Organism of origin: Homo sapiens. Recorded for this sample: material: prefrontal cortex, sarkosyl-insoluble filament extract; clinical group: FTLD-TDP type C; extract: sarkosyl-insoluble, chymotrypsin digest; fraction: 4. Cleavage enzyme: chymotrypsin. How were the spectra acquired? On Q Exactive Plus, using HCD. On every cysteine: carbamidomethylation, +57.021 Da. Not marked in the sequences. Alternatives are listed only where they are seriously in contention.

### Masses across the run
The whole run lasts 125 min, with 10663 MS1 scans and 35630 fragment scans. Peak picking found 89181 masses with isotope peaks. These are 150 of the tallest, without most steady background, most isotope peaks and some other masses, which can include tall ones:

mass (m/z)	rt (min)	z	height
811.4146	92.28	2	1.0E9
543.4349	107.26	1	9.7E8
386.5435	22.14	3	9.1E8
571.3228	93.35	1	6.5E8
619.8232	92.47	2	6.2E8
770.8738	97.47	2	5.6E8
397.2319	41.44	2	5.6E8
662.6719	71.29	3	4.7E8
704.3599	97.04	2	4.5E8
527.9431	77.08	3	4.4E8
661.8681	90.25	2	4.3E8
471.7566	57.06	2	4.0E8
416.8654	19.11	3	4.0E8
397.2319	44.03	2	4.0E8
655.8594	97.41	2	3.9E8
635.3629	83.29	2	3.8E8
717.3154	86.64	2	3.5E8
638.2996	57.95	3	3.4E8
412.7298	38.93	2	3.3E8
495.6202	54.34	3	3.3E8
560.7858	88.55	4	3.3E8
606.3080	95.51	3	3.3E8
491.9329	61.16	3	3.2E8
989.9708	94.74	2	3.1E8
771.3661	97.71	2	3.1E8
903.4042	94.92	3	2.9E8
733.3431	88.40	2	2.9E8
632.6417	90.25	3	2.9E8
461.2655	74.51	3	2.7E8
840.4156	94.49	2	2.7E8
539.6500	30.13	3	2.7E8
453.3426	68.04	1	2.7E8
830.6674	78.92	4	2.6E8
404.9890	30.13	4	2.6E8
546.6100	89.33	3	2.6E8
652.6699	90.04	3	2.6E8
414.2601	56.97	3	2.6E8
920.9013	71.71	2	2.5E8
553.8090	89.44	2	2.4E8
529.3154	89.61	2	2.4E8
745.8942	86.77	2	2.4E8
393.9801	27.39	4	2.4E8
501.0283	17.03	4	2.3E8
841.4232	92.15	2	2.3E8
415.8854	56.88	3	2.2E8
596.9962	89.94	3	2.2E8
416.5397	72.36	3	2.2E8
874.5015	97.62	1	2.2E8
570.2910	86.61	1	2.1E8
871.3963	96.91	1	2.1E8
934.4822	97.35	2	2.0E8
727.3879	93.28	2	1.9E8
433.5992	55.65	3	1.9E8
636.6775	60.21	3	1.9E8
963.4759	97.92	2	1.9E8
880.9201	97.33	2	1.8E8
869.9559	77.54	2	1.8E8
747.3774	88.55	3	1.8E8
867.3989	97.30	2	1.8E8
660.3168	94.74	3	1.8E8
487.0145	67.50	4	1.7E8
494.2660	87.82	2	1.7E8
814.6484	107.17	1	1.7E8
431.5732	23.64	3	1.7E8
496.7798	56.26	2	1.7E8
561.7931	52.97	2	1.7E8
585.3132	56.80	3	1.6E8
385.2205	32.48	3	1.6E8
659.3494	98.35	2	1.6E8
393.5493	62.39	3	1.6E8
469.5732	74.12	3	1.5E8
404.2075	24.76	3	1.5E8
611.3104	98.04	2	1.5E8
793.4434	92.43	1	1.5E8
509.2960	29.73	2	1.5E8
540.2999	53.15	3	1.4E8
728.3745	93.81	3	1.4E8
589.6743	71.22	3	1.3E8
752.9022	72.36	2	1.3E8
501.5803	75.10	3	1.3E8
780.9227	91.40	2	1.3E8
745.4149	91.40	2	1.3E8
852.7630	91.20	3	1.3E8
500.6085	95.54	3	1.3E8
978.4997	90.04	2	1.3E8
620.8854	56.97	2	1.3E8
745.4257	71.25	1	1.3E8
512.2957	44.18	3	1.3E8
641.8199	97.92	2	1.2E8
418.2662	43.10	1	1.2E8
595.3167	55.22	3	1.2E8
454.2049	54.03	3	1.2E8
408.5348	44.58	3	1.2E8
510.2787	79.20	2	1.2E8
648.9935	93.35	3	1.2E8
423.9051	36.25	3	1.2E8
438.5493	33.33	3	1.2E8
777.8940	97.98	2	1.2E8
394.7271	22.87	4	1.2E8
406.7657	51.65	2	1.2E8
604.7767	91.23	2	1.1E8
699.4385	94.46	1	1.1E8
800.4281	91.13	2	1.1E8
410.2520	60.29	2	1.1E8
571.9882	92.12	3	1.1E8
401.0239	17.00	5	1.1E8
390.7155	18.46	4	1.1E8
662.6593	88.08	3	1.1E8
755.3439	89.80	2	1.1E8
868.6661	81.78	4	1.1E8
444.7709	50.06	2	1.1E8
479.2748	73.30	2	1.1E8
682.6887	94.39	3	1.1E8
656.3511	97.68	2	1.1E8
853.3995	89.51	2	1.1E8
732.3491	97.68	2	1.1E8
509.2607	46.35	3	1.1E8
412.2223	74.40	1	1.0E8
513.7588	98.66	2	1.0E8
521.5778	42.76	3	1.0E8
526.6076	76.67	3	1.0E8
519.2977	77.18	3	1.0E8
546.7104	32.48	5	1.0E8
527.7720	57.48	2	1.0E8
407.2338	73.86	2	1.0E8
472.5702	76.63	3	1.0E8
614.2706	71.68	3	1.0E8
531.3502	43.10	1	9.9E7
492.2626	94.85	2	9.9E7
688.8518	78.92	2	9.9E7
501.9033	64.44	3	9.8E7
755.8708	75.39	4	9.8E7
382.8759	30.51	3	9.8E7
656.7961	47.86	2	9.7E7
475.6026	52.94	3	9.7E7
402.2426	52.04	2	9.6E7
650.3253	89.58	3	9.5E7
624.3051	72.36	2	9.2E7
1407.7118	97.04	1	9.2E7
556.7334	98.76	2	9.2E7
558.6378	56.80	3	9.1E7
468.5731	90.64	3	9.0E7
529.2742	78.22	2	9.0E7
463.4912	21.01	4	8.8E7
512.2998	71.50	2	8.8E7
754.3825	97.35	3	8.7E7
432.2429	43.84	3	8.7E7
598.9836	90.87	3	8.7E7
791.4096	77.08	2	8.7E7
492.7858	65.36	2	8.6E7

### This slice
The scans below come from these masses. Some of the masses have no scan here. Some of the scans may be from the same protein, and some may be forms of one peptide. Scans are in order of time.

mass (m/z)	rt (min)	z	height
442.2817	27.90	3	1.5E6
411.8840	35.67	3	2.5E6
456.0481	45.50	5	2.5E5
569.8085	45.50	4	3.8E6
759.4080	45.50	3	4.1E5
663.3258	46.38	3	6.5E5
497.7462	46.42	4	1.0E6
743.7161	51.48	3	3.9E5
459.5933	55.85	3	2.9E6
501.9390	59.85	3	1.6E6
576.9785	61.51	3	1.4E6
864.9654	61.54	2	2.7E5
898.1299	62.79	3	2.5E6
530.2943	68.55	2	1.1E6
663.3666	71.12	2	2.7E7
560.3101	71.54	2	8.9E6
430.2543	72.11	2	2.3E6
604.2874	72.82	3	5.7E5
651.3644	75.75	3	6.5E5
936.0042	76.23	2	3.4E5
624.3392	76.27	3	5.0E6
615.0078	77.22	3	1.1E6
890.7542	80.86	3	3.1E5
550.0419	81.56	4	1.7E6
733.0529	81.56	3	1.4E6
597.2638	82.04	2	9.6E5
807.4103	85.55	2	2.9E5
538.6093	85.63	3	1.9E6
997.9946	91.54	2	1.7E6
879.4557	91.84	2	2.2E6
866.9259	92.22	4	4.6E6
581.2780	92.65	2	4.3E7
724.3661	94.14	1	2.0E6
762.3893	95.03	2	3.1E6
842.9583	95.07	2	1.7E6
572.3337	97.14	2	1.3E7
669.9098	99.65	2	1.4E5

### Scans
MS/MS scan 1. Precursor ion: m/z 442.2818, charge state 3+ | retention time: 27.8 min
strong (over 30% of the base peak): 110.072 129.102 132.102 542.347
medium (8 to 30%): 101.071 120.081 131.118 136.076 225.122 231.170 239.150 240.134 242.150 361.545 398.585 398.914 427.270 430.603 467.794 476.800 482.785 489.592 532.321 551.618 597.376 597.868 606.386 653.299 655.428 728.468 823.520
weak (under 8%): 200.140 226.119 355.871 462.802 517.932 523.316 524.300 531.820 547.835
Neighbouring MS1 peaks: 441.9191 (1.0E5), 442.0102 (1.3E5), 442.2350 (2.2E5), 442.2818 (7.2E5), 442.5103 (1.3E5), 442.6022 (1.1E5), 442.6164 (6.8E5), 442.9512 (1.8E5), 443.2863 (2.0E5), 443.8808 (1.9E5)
Fragment annotation: y1 at 132.102, y2 at 231.170, y7 at 728.468, y10++ at 542.347, y11++ at 606.386, b2 at 242.150, b5 at 597.376, b10++ at 547.835, y11-NH3++ at 597.868, b2-NH3 at 225.122, imm. Q at 101.071
Match: IQKNLGPKSKVL, probability 0.90
Protein: Alpha-adducin (ADD1, P35611)

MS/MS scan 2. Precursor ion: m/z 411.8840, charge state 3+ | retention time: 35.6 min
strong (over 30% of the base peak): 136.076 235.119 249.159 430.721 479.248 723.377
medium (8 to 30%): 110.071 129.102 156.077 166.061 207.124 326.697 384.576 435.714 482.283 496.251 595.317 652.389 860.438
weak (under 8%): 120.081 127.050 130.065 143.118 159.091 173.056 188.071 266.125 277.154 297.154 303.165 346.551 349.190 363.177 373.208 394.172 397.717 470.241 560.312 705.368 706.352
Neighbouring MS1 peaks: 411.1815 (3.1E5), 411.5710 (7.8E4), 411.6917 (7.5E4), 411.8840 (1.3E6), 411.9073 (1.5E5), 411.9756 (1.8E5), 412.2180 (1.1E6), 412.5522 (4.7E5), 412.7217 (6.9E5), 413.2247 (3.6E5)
Fragment annotation: y4 at 496.251, y5 at 595.317, y6 at 723.377, y7 at 860.438, y7++ at 430.721, y8++ at 479.248, b2 at 277.154, y6-H2O at 705.368, y6-NH3 at 706.352, y8-H2O++ at 470.241, a2 at 249.159, internal-PH-CO at 207.124, internal-PH at 235.119, internal-HQ at 266.125, internal-PHQ at 363.177, imm. H at 110.071, imm. Y at 136.076
Match: LYPHQVSARY, probability 0.99
Protein: WD repeat-containing protein 7 (WDR7, Q9Y4E6)

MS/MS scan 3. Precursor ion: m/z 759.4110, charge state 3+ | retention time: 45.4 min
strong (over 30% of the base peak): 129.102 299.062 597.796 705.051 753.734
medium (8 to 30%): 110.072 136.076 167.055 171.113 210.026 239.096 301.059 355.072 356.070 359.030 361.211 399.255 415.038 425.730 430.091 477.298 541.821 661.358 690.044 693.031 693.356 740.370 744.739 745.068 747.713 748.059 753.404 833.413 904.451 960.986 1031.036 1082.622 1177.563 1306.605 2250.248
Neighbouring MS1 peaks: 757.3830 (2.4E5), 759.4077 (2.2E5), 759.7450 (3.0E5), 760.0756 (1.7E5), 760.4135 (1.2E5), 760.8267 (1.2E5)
Fragment annotation: y5++ at 361.211, y6++ at 425.730, y9++ at 597.796, y12++ at 740.370, y15++ at 904.451, y16++ at 960.986, y17+++ at 693.031, b7++ at 399.255, b9++ at 477.298, b10 at 1082.622, b10++ at 541.821, y6-NH3 at 833.413, y9-NH3 at 1177.563, y10-NH3 at 1306.605, p-H2O+++ at 753.404, p-NH3+++ at 753.734, imm. Y at 136.076
Match: AKRLSQIGVENTEENRRLY, probability 0.90
Protein: Fructose-bisphosphate aldolase C (ALDOC, P09972)

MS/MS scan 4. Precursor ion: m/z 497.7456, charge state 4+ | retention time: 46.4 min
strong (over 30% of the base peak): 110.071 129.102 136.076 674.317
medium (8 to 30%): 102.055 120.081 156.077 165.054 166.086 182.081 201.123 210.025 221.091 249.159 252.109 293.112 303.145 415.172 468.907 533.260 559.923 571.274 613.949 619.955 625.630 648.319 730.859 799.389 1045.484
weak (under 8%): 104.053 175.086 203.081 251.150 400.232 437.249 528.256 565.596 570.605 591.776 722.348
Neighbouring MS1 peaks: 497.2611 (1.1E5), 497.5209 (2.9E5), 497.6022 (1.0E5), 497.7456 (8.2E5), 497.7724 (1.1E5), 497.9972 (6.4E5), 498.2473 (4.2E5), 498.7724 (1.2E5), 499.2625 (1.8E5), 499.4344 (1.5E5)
Fragment annotation: y1 at 166.086, y2 at 303.145, y11++ at 674.317, y12++ at 730.859, y13++ at 799.389, y13+++ at 533.260, y14+++ at 571.274, y15+++ at 625.630, b4 at 528.256, y12-NH3++ at 722.348, a2 at 249.159, internal-HI at 251.150, internal-NH at 252.109, internal-YNH at 415.172, imm. E at 102.055, imm. H at 110.071, imm. F at 120.081, imm. Y at 136.076
Match: IYNHITTRVNSEQEHF, probability 0.90
Protein: Alpha-adducin (ADD1, P35611)

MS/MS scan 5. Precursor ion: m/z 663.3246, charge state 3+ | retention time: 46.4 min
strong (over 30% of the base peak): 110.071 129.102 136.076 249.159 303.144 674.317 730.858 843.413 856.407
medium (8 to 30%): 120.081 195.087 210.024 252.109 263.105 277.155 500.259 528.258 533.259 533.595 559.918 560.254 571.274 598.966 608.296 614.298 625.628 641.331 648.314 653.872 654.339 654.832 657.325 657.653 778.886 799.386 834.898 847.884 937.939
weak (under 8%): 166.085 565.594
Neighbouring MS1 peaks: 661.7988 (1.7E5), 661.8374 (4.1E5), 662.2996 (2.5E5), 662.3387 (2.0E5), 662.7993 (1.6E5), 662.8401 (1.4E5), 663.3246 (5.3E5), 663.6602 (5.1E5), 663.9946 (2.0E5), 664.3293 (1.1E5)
Same neutral mass as scan 4, in a different charge state and at about the same time. Recurring here: that scan's y1, y2, y11++, y12++, y13++, y13+++, y14+++ and y15+++.
Fragment annotation: y1 at 166.085, y2 at 303.144, y11++ at 674.317, y12++ at 730.858, y13++ at 799.386, y13+++ at 533.259, y14++ at 856.407, y14+++ at 571.274, y15++ at 937.939, y15+++ at 625.628, b2 at 277.155, b4 at 528.258, b5 at 641.331, b13++ at 778.886, b14++ at 843.413, b14-NH3++ at 834.898, a2 at 249.159, a4 at 500.259, p-H2O+++ at 657.325, p-NH3+++ at 657.653, internal-NH at 252.109, imm. H at 110.071, imm. F at 120.081, imm. Y at 136.076, y13+++ iso1 at 533.595
Match: IYNHITTRVNSEQEHF, probability 0.99
Protein: Alpha-adducin (ADD1, P35611)

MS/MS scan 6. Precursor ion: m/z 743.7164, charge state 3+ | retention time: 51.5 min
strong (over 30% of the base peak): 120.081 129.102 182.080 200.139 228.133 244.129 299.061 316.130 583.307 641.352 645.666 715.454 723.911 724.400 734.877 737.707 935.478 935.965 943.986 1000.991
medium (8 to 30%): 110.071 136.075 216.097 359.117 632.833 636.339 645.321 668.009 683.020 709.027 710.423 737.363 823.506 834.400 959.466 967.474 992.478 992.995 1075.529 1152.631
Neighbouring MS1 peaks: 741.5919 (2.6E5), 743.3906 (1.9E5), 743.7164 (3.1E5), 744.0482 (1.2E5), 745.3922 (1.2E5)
Fragment annotation: y1 at 182.080, y15++ at 943.986, y16++ at 1000.991, b2 at 228.133, b12++ at 723.911, b16++ at 967.474, y15-NH3++ at 935.478, y16-NH3++ at 992.478, a2 at 200.139, p-NH3+++ at 737.707, imm. Y at 136.075
Match: NLNPAKRPRRQDWDGELY via the M+1 peak, probability 0.90
Protein: N-acylneuraminate cytidylyltransferase (CMAS, Q8NFW8)

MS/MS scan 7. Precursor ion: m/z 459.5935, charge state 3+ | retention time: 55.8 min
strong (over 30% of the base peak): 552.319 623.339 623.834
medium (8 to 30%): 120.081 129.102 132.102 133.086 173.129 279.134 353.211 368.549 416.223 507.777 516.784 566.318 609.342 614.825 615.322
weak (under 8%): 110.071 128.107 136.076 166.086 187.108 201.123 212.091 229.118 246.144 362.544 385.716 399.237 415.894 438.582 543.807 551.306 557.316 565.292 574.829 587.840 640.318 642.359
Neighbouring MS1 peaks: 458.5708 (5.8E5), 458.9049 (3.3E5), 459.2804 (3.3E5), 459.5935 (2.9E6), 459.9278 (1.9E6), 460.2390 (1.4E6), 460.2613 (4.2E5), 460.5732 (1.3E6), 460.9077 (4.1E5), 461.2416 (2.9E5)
Fragment annotation: y1 at 132.102, y2 at 246.144, b3 at 399.237, b5 at 642.359, b8++ at 516.784, b9++ at 566.318, b10++ at 623.339, y2-NH3 at 229.118, b8-H2O++ at 507.777, b9-H2O++ at 557.316, b10-NH3++ at 614.825, imm. F at 120.081, b10-NH3++ iso1 at 615.322
Match: RLEKDRFSVNL, probability 0.99
Protein: Alpha-crystallin B chain (CRYAB, P02511)

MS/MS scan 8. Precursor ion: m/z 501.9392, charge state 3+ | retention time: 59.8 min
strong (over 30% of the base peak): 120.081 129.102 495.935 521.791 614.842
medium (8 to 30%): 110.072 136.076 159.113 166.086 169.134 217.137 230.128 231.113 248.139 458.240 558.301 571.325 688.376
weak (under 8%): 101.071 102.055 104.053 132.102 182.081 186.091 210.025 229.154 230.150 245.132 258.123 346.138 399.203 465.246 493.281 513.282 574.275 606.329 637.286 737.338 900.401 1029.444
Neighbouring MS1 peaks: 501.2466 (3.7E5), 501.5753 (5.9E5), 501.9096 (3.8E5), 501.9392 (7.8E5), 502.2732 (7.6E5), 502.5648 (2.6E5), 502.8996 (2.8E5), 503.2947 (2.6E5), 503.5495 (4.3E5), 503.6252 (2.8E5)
Fragment annotation: y1 at 132.102, y8++ at 493.281, y9++ at 521.791, y10++ at 571.325, y11++ at 614.842, y12++ at 688.376, y9-NH3++ at 513.282, y11-NH3++ at 606.329, b2-H2O at 258.123, b3-NH3 at 346.138, a1 at 101.071, a2 at 248.139, p-H2O+++ at 495.935, imm. E at 102.055, imm. F at 120.081
Match: QFSVGNQREGRLL, probability 0.99
Protein: WD repeat-containing protein 7 (WDR7, Q9Y4E6)

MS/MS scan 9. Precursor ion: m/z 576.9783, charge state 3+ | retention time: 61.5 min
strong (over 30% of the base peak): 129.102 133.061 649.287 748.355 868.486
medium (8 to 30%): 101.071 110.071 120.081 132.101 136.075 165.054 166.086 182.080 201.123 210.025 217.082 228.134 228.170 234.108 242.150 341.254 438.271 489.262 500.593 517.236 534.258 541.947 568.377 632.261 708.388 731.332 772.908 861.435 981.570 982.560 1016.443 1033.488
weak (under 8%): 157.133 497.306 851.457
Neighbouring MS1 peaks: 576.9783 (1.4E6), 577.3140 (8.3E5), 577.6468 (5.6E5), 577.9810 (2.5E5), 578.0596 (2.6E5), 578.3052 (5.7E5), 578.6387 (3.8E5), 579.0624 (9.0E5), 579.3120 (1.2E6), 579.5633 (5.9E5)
Fragment annotation: y1 at 133.061, y2 at 234.108, y5 at 534.258, y6 at 649.287, y7 at 748.355, y8 at 861.435, y10 at 1033.488, b2 at 228.170, b3 at 341.254, b5 at 568.377, b8 at 868.486, b9 at 981.570, y2-NH3 at 217.082, y5-NH3 at 517.236, y6-NH3 at 632.261, y7-NH3 at 731.332, b4-NH3 at 438.271, b8-NH3 at 851.457, internal-IN at 228.134, internal-LQ at 242.150, imm. Q at 101.071
Match: VKINLQGDIVDRGSTN, probability 0.98
Protein: Alpha-adducin (ADD1, P35611)

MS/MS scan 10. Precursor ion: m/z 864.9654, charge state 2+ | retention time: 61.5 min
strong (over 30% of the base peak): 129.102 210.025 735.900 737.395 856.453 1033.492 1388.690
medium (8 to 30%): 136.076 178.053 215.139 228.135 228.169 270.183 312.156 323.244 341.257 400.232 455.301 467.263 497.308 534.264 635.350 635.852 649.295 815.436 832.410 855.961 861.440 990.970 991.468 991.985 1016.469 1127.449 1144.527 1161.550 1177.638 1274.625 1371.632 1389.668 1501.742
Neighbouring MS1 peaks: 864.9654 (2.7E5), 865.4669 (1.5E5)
The same neutral mass as scan 9, at another charge and at about the same time. Recurring here: that scan's b2, b3, y5, y6, y8 and y10.
Fragment annotation: y5 at 534.264, y6 at 649.295, y8 at 861.440, y10 at 1033.492, y11 at 1161.550, y12 at 1274.625, y13 at 1388.690, y14 at 1501.742, y15++ at 815.436, b2 at 228.169, b3 at 341.257, b4 at 455.301, y10-NH3 at 1016.469, y11-NH3 at 1144.527, y13-NH3 at 1371.632, b3-H2O at 323.244, b11-H2O at 1177.638, p-H2O++ at 855.961, p-NH3++ at 856.453, internal-IN at 228.135
Match: VKINLQGDIVDRGSTN, probability 0.99
Protein: Alpha-adducin (ADD1, P35611)

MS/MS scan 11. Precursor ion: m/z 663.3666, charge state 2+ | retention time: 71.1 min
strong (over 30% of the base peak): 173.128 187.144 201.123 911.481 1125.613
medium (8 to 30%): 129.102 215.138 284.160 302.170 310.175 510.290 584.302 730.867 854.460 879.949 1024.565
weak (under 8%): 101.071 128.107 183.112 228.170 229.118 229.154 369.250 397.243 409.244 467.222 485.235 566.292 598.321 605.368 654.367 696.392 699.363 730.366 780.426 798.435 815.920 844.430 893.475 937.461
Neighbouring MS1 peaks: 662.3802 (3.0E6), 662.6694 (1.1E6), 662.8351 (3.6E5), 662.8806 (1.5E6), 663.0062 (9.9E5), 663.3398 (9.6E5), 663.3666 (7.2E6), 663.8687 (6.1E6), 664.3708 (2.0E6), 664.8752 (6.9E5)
Fragment annotation: y2 at 310.175, y3 at 409.244, y4 at 510.290, y6 at 696.392, y8 at 854.460, y9 at 911.481, y10 at 1024.565, y11 at 1125.613, b2 at 201.123, b3 at 302.170, y9-H2O at 893.475, b2-H2O at 183.112, b3-H2O at 284.160, b4-H2O at 397.243, b8-H2O at 699.363, b9-H2O at 798.435, a2 at 173.128, p-H2O++ at 654.367, internal-TL-CO at 187.144, internal-TL at 215.138, internal-VK at 228.170
Match: TVTLGGTSVTVKY, probability 0.99
Protein: Protein FAM210A (FAM210A, Q96ND0)

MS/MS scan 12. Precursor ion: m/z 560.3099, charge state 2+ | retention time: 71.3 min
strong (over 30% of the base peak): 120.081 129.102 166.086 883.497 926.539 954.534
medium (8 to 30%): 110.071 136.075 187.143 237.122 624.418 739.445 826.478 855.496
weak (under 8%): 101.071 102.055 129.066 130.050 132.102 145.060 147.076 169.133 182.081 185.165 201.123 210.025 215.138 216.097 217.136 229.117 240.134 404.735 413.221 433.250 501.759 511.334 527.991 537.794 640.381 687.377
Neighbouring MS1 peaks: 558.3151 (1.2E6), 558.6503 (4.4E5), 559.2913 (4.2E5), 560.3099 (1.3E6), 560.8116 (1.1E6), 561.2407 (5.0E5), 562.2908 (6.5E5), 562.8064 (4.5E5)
Fragment annotation: y1 at 166.086, y2 at 237.122, b5 at 511.334, b6 at 624.418, b7 at 739.445, b8 at 826.478, b9 at 883.497, b10 at 954.534, b8-H2O++ at 404.735, b9-H2O++ at 433.250, a2 at 185.165, a10 at 926.539, internal-GA-CO at 101.071, internal-GA at 129.066, internal-SG at 145.060, internal-LD-CO at 201.123, internal-SGA at 216.097, internal-LD at 229.117, imm. F at 120.081
Match: VLRAALDSGAF, probability 0.99
Protein: N-acylneuraminate cytidylyltransferase (CMAS, Q8NFW8)

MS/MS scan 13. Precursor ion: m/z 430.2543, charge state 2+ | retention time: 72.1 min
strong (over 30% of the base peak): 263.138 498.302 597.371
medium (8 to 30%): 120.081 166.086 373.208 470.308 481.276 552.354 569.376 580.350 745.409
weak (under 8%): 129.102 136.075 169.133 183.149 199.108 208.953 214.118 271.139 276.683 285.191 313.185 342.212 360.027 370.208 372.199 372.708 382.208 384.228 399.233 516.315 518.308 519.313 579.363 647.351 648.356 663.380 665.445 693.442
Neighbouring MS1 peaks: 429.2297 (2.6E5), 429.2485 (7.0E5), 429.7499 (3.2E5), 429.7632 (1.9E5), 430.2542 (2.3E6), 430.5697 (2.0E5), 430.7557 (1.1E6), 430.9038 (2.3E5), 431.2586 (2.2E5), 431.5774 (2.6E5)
Fragment annotation: y1 at 166.086, y2 at 263.138, b3 at 285.191, b4 at 399.233, b5 at 498.302, b6 at 597.371, b4-NH3 at 382.208, b5-NH3 at 481.276, b6-H2O at 579.363, b6-NH3 at 580.350, a5 at 470.308, a6 at 569.376, internal-VN at 214.118, internal-GVN at 271.139, internal-VNV at 313.185, internal-GVNV at 370.208, imm. F at 120.081
Match: KGVNVVPF, probability 0.99
Protein: Protein FAM210A (FAM210A, Q96ND0)

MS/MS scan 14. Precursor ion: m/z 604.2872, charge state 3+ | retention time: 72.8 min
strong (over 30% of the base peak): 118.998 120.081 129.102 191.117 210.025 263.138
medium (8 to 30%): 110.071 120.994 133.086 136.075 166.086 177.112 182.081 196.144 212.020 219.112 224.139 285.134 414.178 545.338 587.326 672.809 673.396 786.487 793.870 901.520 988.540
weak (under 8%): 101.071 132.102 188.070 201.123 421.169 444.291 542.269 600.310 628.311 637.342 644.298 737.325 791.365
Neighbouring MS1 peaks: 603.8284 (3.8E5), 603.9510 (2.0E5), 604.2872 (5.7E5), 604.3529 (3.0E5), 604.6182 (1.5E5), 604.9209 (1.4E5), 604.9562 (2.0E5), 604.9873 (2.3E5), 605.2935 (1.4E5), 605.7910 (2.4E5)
Fragment annotation: y1 at 166.086, y2 at 263.138, b2 at 285.134, b3 at 414.178, b5 at 628.311, b6 at 791.365, a5 at 600.310, imm. Q at 101.071, imm. H at 110.071, imm. F at 120.081, imm. Y at 136.075
Match: FHETLYQKDDNGVPF via the M+1 peak, probability 0.90
Protein: Fructose-bisphosphate aldolase C (ALDOC, P09972)

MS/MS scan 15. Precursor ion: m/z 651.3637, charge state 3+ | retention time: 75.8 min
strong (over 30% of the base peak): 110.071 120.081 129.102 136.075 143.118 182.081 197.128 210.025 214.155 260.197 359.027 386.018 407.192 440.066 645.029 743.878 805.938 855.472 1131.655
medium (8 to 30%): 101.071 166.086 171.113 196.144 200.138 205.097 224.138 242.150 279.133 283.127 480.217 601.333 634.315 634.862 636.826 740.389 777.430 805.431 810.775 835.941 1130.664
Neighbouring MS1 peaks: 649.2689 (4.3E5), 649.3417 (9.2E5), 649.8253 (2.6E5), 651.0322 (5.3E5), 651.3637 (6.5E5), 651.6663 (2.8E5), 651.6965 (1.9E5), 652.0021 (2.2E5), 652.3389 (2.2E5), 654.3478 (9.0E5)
Fragment annotation: y2 at 260.197, y9 at 1131.655, y10++ at 634.862, y13++ at 777.430, y14++ at 805.938, y15++ at 855.472, b2 at 242.150, b2-H2O at 224.138, a1 at 101.071, a2 at 214.155, p-H2O+++ at 645.029, imm. H at 110.071, imm. F at 120.081
Match: QLVGDAVHPQFKEIQ(deam)KL via the M+1 peak, probability 0.35 or QLVGDAVHPQ(deam)FKEIQKL via the M+1 peak, probability 0.25
Protein: Isochorismatase domain-containing protein 2 (ISOC2, Q96AB3), if the peptide is right

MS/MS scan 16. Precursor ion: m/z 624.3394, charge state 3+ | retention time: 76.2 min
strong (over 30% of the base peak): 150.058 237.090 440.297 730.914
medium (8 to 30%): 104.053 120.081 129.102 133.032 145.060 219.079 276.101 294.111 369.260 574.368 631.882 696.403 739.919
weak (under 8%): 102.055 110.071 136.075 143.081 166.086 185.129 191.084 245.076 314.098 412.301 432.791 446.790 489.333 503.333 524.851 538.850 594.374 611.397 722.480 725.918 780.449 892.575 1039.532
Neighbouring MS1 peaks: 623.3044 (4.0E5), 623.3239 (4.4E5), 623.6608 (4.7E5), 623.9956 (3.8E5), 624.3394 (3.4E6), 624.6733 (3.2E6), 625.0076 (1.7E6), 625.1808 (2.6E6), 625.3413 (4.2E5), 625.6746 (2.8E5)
Fragment annotation: y1 at 150.058, y2 at 237.090, y3 at 294.111, b3 at 369.260, b4 at 440.297, b6 at 594.374, b9 at 892.575, b9++ at 446.790, b10++ at 503.333, b11++ at 538.850, b12++ at 574.368, b13++ at 631.882, b14++ at 696.403, b15++ at 739.919, y2-H2O at 219.079, y3-H2O at 276.101, b15-H2O++ at 730.914, b16-H2O++ at 780.449, a4 at 412.301, internal-AA at 143.081, internal-GS at 145.060, internal-LA at 185.129, internal-DE at 245.076, imm. E at 102.055, imm. M at 104.053
Match: RIVAPGKGILAADESVGSM, probability 0.99
Protein: Fructose-bisphosphate aldolase C (ALDOC, P09972)

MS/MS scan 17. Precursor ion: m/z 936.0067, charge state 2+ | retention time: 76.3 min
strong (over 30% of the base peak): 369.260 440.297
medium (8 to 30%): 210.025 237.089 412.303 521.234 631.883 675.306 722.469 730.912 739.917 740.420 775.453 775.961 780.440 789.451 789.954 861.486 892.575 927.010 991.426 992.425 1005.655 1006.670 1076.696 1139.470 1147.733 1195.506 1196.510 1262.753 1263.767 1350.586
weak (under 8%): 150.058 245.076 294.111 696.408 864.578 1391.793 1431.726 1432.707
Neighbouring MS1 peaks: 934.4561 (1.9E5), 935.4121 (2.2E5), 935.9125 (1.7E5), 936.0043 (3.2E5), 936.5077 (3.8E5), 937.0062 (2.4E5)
The same neutral mass as scan 16, at another charge and at about the same time. The peaks in common include scan 16's b4, b9, b13++, b14++, b15++, y1, y2 and y3.
Fragment annotation: y1 at 150.058, y2 at 237.089, y3 at 294.111, y15 at 1431.726, b3 at 369.260, b4 at 440.297, b7 at 722.469, b9 at 892.575, b10 at 1005.655, b11 at 1076.696, b12 at 1147.733, b13 at 1262.753, b13++ at 631.883, b14 at 1391.793, b14++ at 696.408, b15++ at 739.917, b16++ at 789.451, b18++ at 861.486, b15-H2O++ at 730.912, b16-H2O++ at 780.440, a4 at 412.303, a9 at 864.578, p-H2O++ at 927.010, internal-DE at 245.076, b15++ iso1 at 740.420, b16++ iso1 at 789.954, b13 iso1 at 1263.767
Match: RIVAPGKGILAADESVGSM, probability 0.99
Protein: Fructose-bisphosphate aldolase C (ALDOC, P09972)

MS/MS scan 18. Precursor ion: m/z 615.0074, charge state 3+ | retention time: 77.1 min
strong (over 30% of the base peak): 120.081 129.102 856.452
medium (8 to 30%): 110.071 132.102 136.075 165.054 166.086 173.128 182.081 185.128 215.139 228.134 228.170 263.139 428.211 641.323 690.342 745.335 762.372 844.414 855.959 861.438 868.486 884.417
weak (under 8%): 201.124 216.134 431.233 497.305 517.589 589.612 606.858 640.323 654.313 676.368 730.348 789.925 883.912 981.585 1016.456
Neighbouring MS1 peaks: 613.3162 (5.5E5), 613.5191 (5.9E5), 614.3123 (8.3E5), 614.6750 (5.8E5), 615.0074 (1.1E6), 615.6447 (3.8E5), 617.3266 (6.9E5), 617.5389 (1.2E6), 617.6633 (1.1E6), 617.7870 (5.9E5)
Fragment annotation: y1 at 132.102, y7 at 762.372, y8 at 861.438, b2 at 228.170, b8 at 868.486, b16++ at 855.959, y2-H2O at 228.134, y8-NH3 at 844.414, b15-H2O++ at 789.925
Match: VKINLQGDIVDRGSTNL via the M+1 peak, probability 0.90
Protein: Alpha-adducin (ADD1, P35611)

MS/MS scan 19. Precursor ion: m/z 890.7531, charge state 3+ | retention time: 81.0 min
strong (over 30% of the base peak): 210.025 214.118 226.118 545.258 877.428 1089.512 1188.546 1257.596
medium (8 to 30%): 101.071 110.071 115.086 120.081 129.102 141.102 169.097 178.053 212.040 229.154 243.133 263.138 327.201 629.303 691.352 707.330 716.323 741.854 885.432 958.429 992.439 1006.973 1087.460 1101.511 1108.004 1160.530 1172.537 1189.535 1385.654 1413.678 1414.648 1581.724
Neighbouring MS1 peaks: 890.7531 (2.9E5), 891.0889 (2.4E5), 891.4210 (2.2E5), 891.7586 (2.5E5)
Fragment annotation: y2 at 263.138, y6 at 691.352, y7 at 877.428, y9 at 1089.512, y9++ at 545.258, y10 at 1160.530, y11 at 1257.596, y11++ at 629.303, y12 at 1385.654, y13++ at 741.854, y18++ at 1006.973, y20++ at 1108.004, y21++ at 1172.537, b3 at 214.118, b4 at 327.201, b9 at 885.432, b11 at 1101.511, b12 at 1188.546, b14 at 1413.678, b14++ at 707.330, b16 at 1581.724, internal-PA-CO at 141.102, internal-PA at 169.097, internal-PQ at 226.118, internal-LE at 243.133, imm. Q at 101.071, imm. F at 120.081
Match: GGVLESDARSESPQPAPDWGSQRPF, probability 0.99
Protein: HCLS1-associated protein X-1 (HAX1, O00165)

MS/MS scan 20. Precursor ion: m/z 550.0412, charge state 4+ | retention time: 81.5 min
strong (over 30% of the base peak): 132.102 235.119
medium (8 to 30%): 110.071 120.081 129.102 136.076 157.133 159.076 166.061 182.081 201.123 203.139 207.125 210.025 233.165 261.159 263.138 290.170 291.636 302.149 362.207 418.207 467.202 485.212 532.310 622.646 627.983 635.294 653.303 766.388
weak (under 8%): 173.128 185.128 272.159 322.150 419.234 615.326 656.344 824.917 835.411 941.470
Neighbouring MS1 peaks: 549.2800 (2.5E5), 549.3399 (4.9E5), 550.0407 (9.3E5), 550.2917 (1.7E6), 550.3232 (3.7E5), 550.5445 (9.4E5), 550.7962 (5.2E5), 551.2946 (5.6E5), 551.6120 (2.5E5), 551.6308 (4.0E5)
Fragment annotation: y1 at 132.102, y2 at 203.139, b2 at 235.119, b3 at 322.150, b4 at 485.212, b5++ at 291.636, b6 at 653.303, b7 at 766.388, b17++ at 941.470, b17+++ at 627.983, y2-H2O at 185.128, b4-H2O at 467.202, b6-H2O at 635.294, b8-H2O at 835.411, b8-H2O++ at 418.207, a2 at 207.125, internal-SA at 159.076, internal-LS-CO at 173.128, internal-LS at 201.123, internal-ALS at 272.159, imm. H at 110.071, imm. Y at 136.076
Match: PHSYPALSAEQKKELSDIAL, probability 0.90
Protein: Fructose-bisphosphate aldolase C (ALDOC, P09972)

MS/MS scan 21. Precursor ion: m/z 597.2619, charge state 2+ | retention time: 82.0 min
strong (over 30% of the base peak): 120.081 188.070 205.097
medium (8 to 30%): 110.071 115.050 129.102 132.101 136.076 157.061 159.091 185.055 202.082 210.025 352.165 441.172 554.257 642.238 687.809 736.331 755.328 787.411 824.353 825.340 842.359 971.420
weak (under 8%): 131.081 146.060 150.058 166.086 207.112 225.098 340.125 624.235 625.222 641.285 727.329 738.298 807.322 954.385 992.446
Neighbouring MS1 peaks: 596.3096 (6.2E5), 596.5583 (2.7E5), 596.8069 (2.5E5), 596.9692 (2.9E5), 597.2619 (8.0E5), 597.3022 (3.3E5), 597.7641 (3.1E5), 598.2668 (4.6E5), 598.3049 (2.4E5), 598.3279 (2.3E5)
Fragment annotation: y1 at 205.097, y2 at 352.165, y8 at 992.446, b2 at 202.082, b7 at 755.328, b8 at 842.359, b2-NH3 at 185.055, b6-H2O at 624.235, b6-NH3 at 625.222, b7-NH3 at 738.298, b8-H2O at 824.353, b8-NH3 at 825.340, b9-H2O at 971.420, internal-SH at 225.098, internal-DSH at 340.125, internal-TDSH at 441.172, imm. H at 110.071, imm. F at 120.081, imm. W at 159.091
Match: SNTDSHISFW, probability 0.99
Protein: WD repeat-containing protein 7 (WDR7, Q9Y4E6)

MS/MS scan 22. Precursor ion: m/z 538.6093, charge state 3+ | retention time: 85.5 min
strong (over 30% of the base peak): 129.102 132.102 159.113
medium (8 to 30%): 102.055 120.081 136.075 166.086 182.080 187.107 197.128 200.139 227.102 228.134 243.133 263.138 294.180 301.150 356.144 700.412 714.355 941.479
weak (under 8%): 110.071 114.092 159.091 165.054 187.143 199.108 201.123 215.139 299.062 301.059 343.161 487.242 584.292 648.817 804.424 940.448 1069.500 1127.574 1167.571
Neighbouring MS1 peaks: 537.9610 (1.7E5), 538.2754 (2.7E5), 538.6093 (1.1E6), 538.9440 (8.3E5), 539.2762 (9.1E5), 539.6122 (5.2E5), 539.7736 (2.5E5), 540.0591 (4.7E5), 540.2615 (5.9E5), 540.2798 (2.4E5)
Fragment annotation: y1 at 132.102, y4 at 487.242, y12++ at 714.355, b2 at 187.107, b3 at 301.150, b10 at 1127.574, y1-H2O at 114.092, y2-H2O at 243.133, y11-NH3++ at 648.817, a2 at 159.113, internal-PE-CO at 199.108, internal-NL-CO at 200.139, internal-PE at 227.102, internal-NL at 228.134, internal-NLD at 343.161, internal-PEE at 356.144, imm. E at 102.055, imm. H at 110.071, imm. F at 120.081
Match: SVNLDVKHFSPEEL, probability 0.90
Protein: Alpha-crystallin B chain (CRYAB, P02511)

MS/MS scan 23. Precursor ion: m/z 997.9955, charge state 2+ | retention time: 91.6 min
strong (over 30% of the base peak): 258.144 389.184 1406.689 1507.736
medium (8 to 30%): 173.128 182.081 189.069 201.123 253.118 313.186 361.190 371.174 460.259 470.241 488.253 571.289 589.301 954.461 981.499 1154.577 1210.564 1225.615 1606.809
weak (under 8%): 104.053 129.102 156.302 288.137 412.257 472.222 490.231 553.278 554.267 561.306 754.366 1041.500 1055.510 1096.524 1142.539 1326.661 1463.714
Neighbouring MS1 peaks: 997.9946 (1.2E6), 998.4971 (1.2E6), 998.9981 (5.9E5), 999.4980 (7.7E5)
Fragment annotation: y1 at 182.081, y2 at 253.118, y9 at 981.499, y10 at 1096.524, y11 at 1210.564, y13 at 1406.689, y14 at 1507.736, y14++ at 754.366, y15 at 1606.809, b2 at 201.123, b3 at 258.144, b4 at 389.184, b5 at 488.253, b6 at 589.301, b4-H2O at 371.174, b5-H2O at 470.241, b6-H2O at 571.289, a2 at 173.128, a4 at 361.190, a5 at 460.259, a6 at 561.306, internal-GM at 189.069, internal-GMV at 288.137, imm. M at 104.053
Match: SLGMVTPVNDLRGSDSIAY, probability 0.99
Protein: Alpha-adducin (ADD1, P35611)

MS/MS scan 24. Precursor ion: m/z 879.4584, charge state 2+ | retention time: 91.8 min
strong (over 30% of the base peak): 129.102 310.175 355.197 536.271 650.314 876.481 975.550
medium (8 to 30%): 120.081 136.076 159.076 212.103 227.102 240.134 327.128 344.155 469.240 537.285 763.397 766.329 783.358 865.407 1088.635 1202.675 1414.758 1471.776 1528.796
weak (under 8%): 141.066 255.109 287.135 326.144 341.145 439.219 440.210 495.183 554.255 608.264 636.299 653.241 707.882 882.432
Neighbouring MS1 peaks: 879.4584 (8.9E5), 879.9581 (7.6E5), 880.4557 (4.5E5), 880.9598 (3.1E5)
Fragment annotation: y2 at 310.175, y3 at 439.219, y4 at 536.271, y5 at 650.314, y6 at 763.397, y7 at 876.481, y8 at 975.550, y9 at 1088.635, y10 at 1202.675, y12 at 1414.758, y12++ at 707.882, y13 at 1471.776, y14 at 1528.796, b2 at 159.076, b4 at 287.135, b5 at 344.155, b9 at 783.358, b10 at 882.432, b2-H2O at 141.066, b3-H2O at 212.103, b5-H2O at 326.144, b9-NH3 at 766.329, b10-NH3 at 865.407, internal-PE at 227.102, internal-PDN at 327.128, internal-NPE at 341.145, internal-PEK at 355.197, internal-PDNL at 440.210, internal-NPEK at 469.240, imm. Y at 136.076
Match: ASAGGPDNLVLLNPEKY, probability 0.99
Protein: Alpha-adducin (ADD1, P35611)

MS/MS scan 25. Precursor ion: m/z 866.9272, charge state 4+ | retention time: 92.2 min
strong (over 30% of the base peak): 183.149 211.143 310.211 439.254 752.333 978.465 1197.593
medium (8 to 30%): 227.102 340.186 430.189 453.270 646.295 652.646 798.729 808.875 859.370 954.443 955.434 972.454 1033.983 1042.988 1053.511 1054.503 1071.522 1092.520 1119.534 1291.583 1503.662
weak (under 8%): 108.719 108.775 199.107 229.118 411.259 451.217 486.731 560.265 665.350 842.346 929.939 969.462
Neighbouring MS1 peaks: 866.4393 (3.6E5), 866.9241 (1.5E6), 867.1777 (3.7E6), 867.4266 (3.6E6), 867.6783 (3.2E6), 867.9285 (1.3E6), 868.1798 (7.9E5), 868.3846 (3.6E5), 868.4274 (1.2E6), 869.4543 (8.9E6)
Fragment annotation: y8 at 1119.534, y8++ at 560.265, y10 at 1291.583, y10++ at 646.295, y12 at 1503.662, y12++ at 752.333, y13++ at 808.875, y15++ at 929.939, y16++ at 978.465, y16+++ at 652.646, y17++ at 1042.988, y18++ at 1092.520, y20++ at 1197.593, y20+++ at 798.729, b8 at 859.370, b9 at 972.454, b10 at 1071.522, y16-H2O++ at 969.462, y17-H2O++ at 1033.983, b8-NH3 at 842.346, b9-H2O at 954.443, b9-NH3 at 955.434, b10-H2O at 1053.511, b10-NH3 at 1054.503, internal-PI-CO at 183.149, internal-EP-CO at 199.107, internal-PI at 211.143, internal-EP at 227.102, internal-VE at 229.118, internal-IVP at 310.211, internal-PEI at 340.186, internal-PIVE at 439.254, internal-PEIL at 453.270, internal-PIVEPE at 665.350
Match: ASICQQNGIVPIVEPEILPDGDHDLKRCQY, probability 0.90
Protein: Fructose-bisphosphate aldolase C (ALDOC, P09972) (or a close relative)

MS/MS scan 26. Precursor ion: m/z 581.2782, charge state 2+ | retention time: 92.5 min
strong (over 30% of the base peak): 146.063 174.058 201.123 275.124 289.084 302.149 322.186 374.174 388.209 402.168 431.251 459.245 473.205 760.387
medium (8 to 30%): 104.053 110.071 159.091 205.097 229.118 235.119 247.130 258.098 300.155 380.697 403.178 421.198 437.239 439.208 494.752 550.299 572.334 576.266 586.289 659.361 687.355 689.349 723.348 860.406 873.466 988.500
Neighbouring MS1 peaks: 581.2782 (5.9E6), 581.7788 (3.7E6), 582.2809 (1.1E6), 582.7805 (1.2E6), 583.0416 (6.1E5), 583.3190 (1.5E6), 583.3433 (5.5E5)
Fragment annotation: y1 at 205.097, y2 at 302.149, y3 at 439.208, y4 at 576.266, y5 at 689.349, y6 at 760.387, y6++ at 380.697, y7 at 873.466, y7++ at 437.239, y8 at 988.500, y8++ at 494.752, b1 at 174.058, b2 at 289.084, b3 at 402.168, b4 at 473.205, b5 at 586.289, b6 at 723.348, b7 at 860.406, y3-H2O at 421.198, a1 at 146.063, a3 at 374.174, internal-DI-CO at 201.123, internal-DI at 229.118, internal-HP at 235.119, internal-HH-CO at 247.130, internal-HH at 275.124, internal-DIA at 300.155, internal-AIH at 322.186, internal-IHH at 388.209, internal-AIHH at 459.245, imm. M at 104.053, imm. H at 110.071, imm. W at 159.091
Match: (ac)-MDIAIHHPW, probability 0.99
Protein: Alpha-crystallin B chain (CRYAB, P02511)

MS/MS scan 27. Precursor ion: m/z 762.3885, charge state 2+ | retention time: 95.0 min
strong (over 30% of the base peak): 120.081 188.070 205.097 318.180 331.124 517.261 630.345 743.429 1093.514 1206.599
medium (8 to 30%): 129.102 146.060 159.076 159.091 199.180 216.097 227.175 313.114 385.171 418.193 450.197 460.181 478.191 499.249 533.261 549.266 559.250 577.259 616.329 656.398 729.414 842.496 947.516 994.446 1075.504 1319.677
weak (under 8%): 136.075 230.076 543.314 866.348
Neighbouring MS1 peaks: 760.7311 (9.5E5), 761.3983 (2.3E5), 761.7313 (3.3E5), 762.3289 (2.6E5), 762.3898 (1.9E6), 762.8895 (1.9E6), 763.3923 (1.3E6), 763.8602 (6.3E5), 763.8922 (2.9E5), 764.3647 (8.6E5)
Fragment annotation: y1 at 205.097, y2 at 318.180, y8 at 947.516, b2 at 159.076, b3 at 216.097, b4 at 331.124, b5 at 478.191, b6 at 577.259, b9 at 866.348, b10 at 994.446, b11 at 1093.514, b12 at 1206.599, b13 at 1319.677, b4-H2O at 313.114, b5-H2O at 460.181, b6-H2O at 559.250, b11-H2O at 1075.504, a5 at 450.197, a6 at 549.266, internal-II-CO at 199.180, internal-II at 227.175, internal-GGD at 230.076, internal-SSDK at 418.193, imm. F at 120.081, imm. W at 159.091
Match: TGGDFVSSDKVIIW, probability 0.99
Protein: WD repeat-containing protein 7 (WDR7, Q9Y4E6)

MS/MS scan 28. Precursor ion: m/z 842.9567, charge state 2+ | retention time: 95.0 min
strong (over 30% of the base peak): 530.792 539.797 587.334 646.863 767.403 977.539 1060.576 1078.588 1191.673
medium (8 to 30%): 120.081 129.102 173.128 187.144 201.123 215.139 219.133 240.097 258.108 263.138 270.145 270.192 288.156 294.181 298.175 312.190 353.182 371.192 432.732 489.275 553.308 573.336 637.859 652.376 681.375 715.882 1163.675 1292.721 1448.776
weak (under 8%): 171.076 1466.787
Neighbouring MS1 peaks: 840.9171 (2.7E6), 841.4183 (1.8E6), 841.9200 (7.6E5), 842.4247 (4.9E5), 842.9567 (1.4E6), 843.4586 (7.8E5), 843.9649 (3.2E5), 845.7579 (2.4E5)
Fragment annotation: y2 at 219.133, b2 at 270.192, b5 at 553.308, b6 at 652.376, b7 at 767.403, b8++ at 432.732, b9 at 977.539, b9++ at 489.275, b10 at 1078.588, b10++ at 539.797, b11 at 1191.673, b12 at 1292.721, b12++ at 646.863, b14 at 1466.787, y2-H2O at 201.123, y3-H2O at 288.156, b10-H2O at 1060.576, b10-H2O++ at 530.792, b11-H2O++ at 587.334, b12-H2O++ at 637.859, b13-H2O++ at 681.375, b14-H2O at 1448.776, a11 at 1163.675, internal-LT-CO at 187.144, internal-LT at 215.139, internal-PLT-H2O at 294.181, internal-PLT at 312.190
Match: RIPADVDPLTITSSLS, probability 0.99
Protein: Alpha-crystallin B chain (CRYAB, P02511)

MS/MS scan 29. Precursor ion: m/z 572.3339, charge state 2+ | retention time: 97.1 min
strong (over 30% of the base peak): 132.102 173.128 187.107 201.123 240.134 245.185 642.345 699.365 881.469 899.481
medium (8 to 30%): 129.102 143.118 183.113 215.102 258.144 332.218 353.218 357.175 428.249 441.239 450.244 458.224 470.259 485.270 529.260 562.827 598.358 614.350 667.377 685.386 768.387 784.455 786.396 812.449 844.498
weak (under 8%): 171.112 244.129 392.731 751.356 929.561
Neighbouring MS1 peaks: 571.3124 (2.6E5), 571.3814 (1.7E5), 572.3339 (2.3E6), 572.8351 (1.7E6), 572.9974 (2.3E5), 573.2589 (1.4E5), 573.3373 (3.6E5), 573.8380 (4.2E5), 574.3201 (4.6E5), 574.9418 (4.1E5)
Fragment annotation: y1 at 132.102, y2 at 245.185, y3 at 332.218, y9 at 929.561, b2 at 215.102, b4 at 458.224, b5 at 529.260, b6 at 642.345, b7 at 699.365, b8 at 812.449, b9 at 899.481, b9++ at 450.244, b9-H2O at 881.469, b9-H2O++ at 441.239, a2 at 187.107, a6 at 614.350, a8 at 784.455, internal-IG-CO at 143.118, internal-IG at 171.112, internal-IS-CO at 173.128, internal-IS-H2O at 183.113, internal-IS at 201.123, internal-GIS-H2O at 240.134, internal-KD at 244.129, internal-GIS at 258.144, internal-DAIG at 357.175, internal-KDAI at 428.249
Match: DVKDAIGISLL, probability 0.99
Protein: N-acylneuraminate cytidylyltransferase (CMAS, Q8NFW8)

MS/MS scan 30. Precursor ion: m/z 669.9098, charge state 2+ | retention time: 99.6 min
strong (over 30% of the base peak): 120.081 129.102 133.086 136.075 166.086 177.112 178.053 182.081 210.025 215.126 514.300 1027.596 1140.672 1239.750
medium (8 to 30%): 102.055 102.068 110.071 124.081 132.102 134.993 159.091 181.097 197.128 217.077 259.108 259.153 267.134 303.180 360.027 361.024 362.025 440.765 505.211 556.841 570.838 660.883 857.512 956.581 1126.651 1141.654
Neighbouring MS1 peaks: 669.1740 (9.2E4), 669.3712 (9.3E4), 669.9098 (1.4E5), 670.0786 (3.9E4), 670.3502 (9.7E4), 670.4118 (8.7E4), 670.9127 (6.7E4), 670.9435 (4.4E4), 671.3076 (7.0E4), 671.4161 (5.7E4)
Fragment annotation: nothing assigned
Match: not identified

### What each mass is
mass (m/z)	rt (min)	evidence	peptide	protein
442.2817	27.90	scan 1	IQKNLGPKSKVL	ADD1
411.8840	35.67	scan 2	LYPHQVSARY	WDR7
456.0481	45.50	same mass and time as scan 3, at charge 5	AKRLSQIGVENTEENRRLY	ALDOC
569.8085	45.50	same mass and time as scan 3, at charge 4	AKRLSQIGVENTEENRRLY	ALDOC
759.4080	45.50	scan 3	AKRLSQIGVENTEENRRLY	ALDOC
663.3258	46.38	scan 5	IYNHITTRVNSEQEHF	ADD1
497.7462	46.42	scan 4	IYNHITTRVNSEQEHF	ADD1
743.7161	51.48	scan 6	NLNPAKRPRRQDWDGELY via the M+1 peak	CMAS
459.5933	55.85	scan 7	RLEKDRFSVNL	CRYAB
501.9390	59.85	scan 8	QFSVGNQREGRLL	WDR7
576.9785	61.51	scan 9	VKINLQGDIVDRGSTN	ADD1
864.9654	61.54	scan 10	VKINLQGDIVDRGSTN	ADD1
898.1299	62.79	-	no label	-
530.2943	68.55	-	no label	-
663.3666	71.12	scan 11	TVTLGGTSVTVKY	FAM210A
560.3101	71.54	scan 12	VLRAALDSGAF	CMAS
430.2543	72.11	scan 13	KGVNVVPF	FAM210A
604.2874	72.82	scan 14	FHETLYQKDDNGVPF via the M+1 peak	ALDOC
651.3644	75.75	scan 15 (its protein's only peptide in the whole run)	QLVGDAVHPQFKEIQ(deam)KL via the M+1 peak (only a guess)	ISOC2, if the peptide is right (rests on one peptide)
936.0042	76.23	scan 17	RIVAPGKGILAADESVGSM	ALDOC
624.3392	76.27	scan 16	RIVAPGKGILAADESVGSM	ALDOC
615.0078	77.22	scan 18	VKINLQGDIVDRGSTNL via the M+1 peak	ADD1
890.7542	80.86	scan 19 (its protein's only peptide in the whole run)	GGVLESDARSESPQPAPDWGSQRPF	HAX1 (rests on one peptide)
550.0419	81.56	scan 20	PHSYPALSAEQKKELSDIAL	ALDOC
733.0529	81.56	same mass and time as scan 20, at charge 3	PHSYPALSAEQKKELSDIAL	ALDOC
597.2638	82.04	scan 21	SNTDSHISFW	WDR7
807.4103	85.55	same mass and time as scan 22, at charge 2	SVNLDVKHFSPEEL	CRYAB
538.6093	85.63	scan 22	SVNLDVKHFSPEEL	CRYAB
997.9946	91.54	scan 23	SLGMVTPVNDLRGSDSIAY	ADD1
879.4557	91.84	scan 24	ASAGGPDNLVLLNPEKY	ADD1
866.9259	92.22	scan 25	ASICQQNGIVPIVEPEILPDGDHDLKRCQY	ALDOC (or a close relative)
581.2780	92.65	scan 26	(ac)-MDIAIHHPW	CRYAB
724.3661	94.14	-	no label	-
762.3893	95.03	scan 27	TGGDFVSSDKVIIW	WDR7
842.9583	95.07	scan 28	RIPADVDPLTITSSLS	CRYAB
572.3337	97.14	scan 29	DVKDAIGISLL	CMAS
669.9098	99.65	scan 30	no label	-

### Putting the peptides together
- Scans 1, 4, 5, 9, 10, 18, 23 and 24: 6 peptides of Alpha-adducin (ADD1, P35611). These scans cover residues 120-138, 165-180, 198-214, 286-297 and 333-349 of its 737 residues.
- Scans 2, 8, 21 and 27: 4 peptides of WD repeat-containing protein 7 (WDR7, Q9Y4E6). These scans cover residues 118-130, 261-274, 471-480 and 1413-1422 of its 1490 residues.
- Scans 3, 14, 16, 17, 20 and 25: 5 peptides of Fructose-bisphosphate aldolase C (ALDOC, P09972). These scans cover residues 2-59, 80-94 and 175-204 of its 364 residues. 1 of the peptides could also come from a close relative.
- Scans 6, 12 and 29: 3 peptides of N-acylneuraminate cytidylyltransferase (CMAS, Q8NFW8). These scans cover residues 75-85, 195-212 and 304-314 of its 434 residues.
- Scans 7, 22, 26 and 28: 4 peptides of Alpha-crystallin B chain (CRYAB, P02511). These scans cover residues 1-9, 69-89 and 123-138 of its 175 residues.
- Scans 11 and 13: 2 peptides of Protein FAM210A (FAM210A, Q96ND0). These scans cover residues 158-165 and 203-215 of its 272 residues.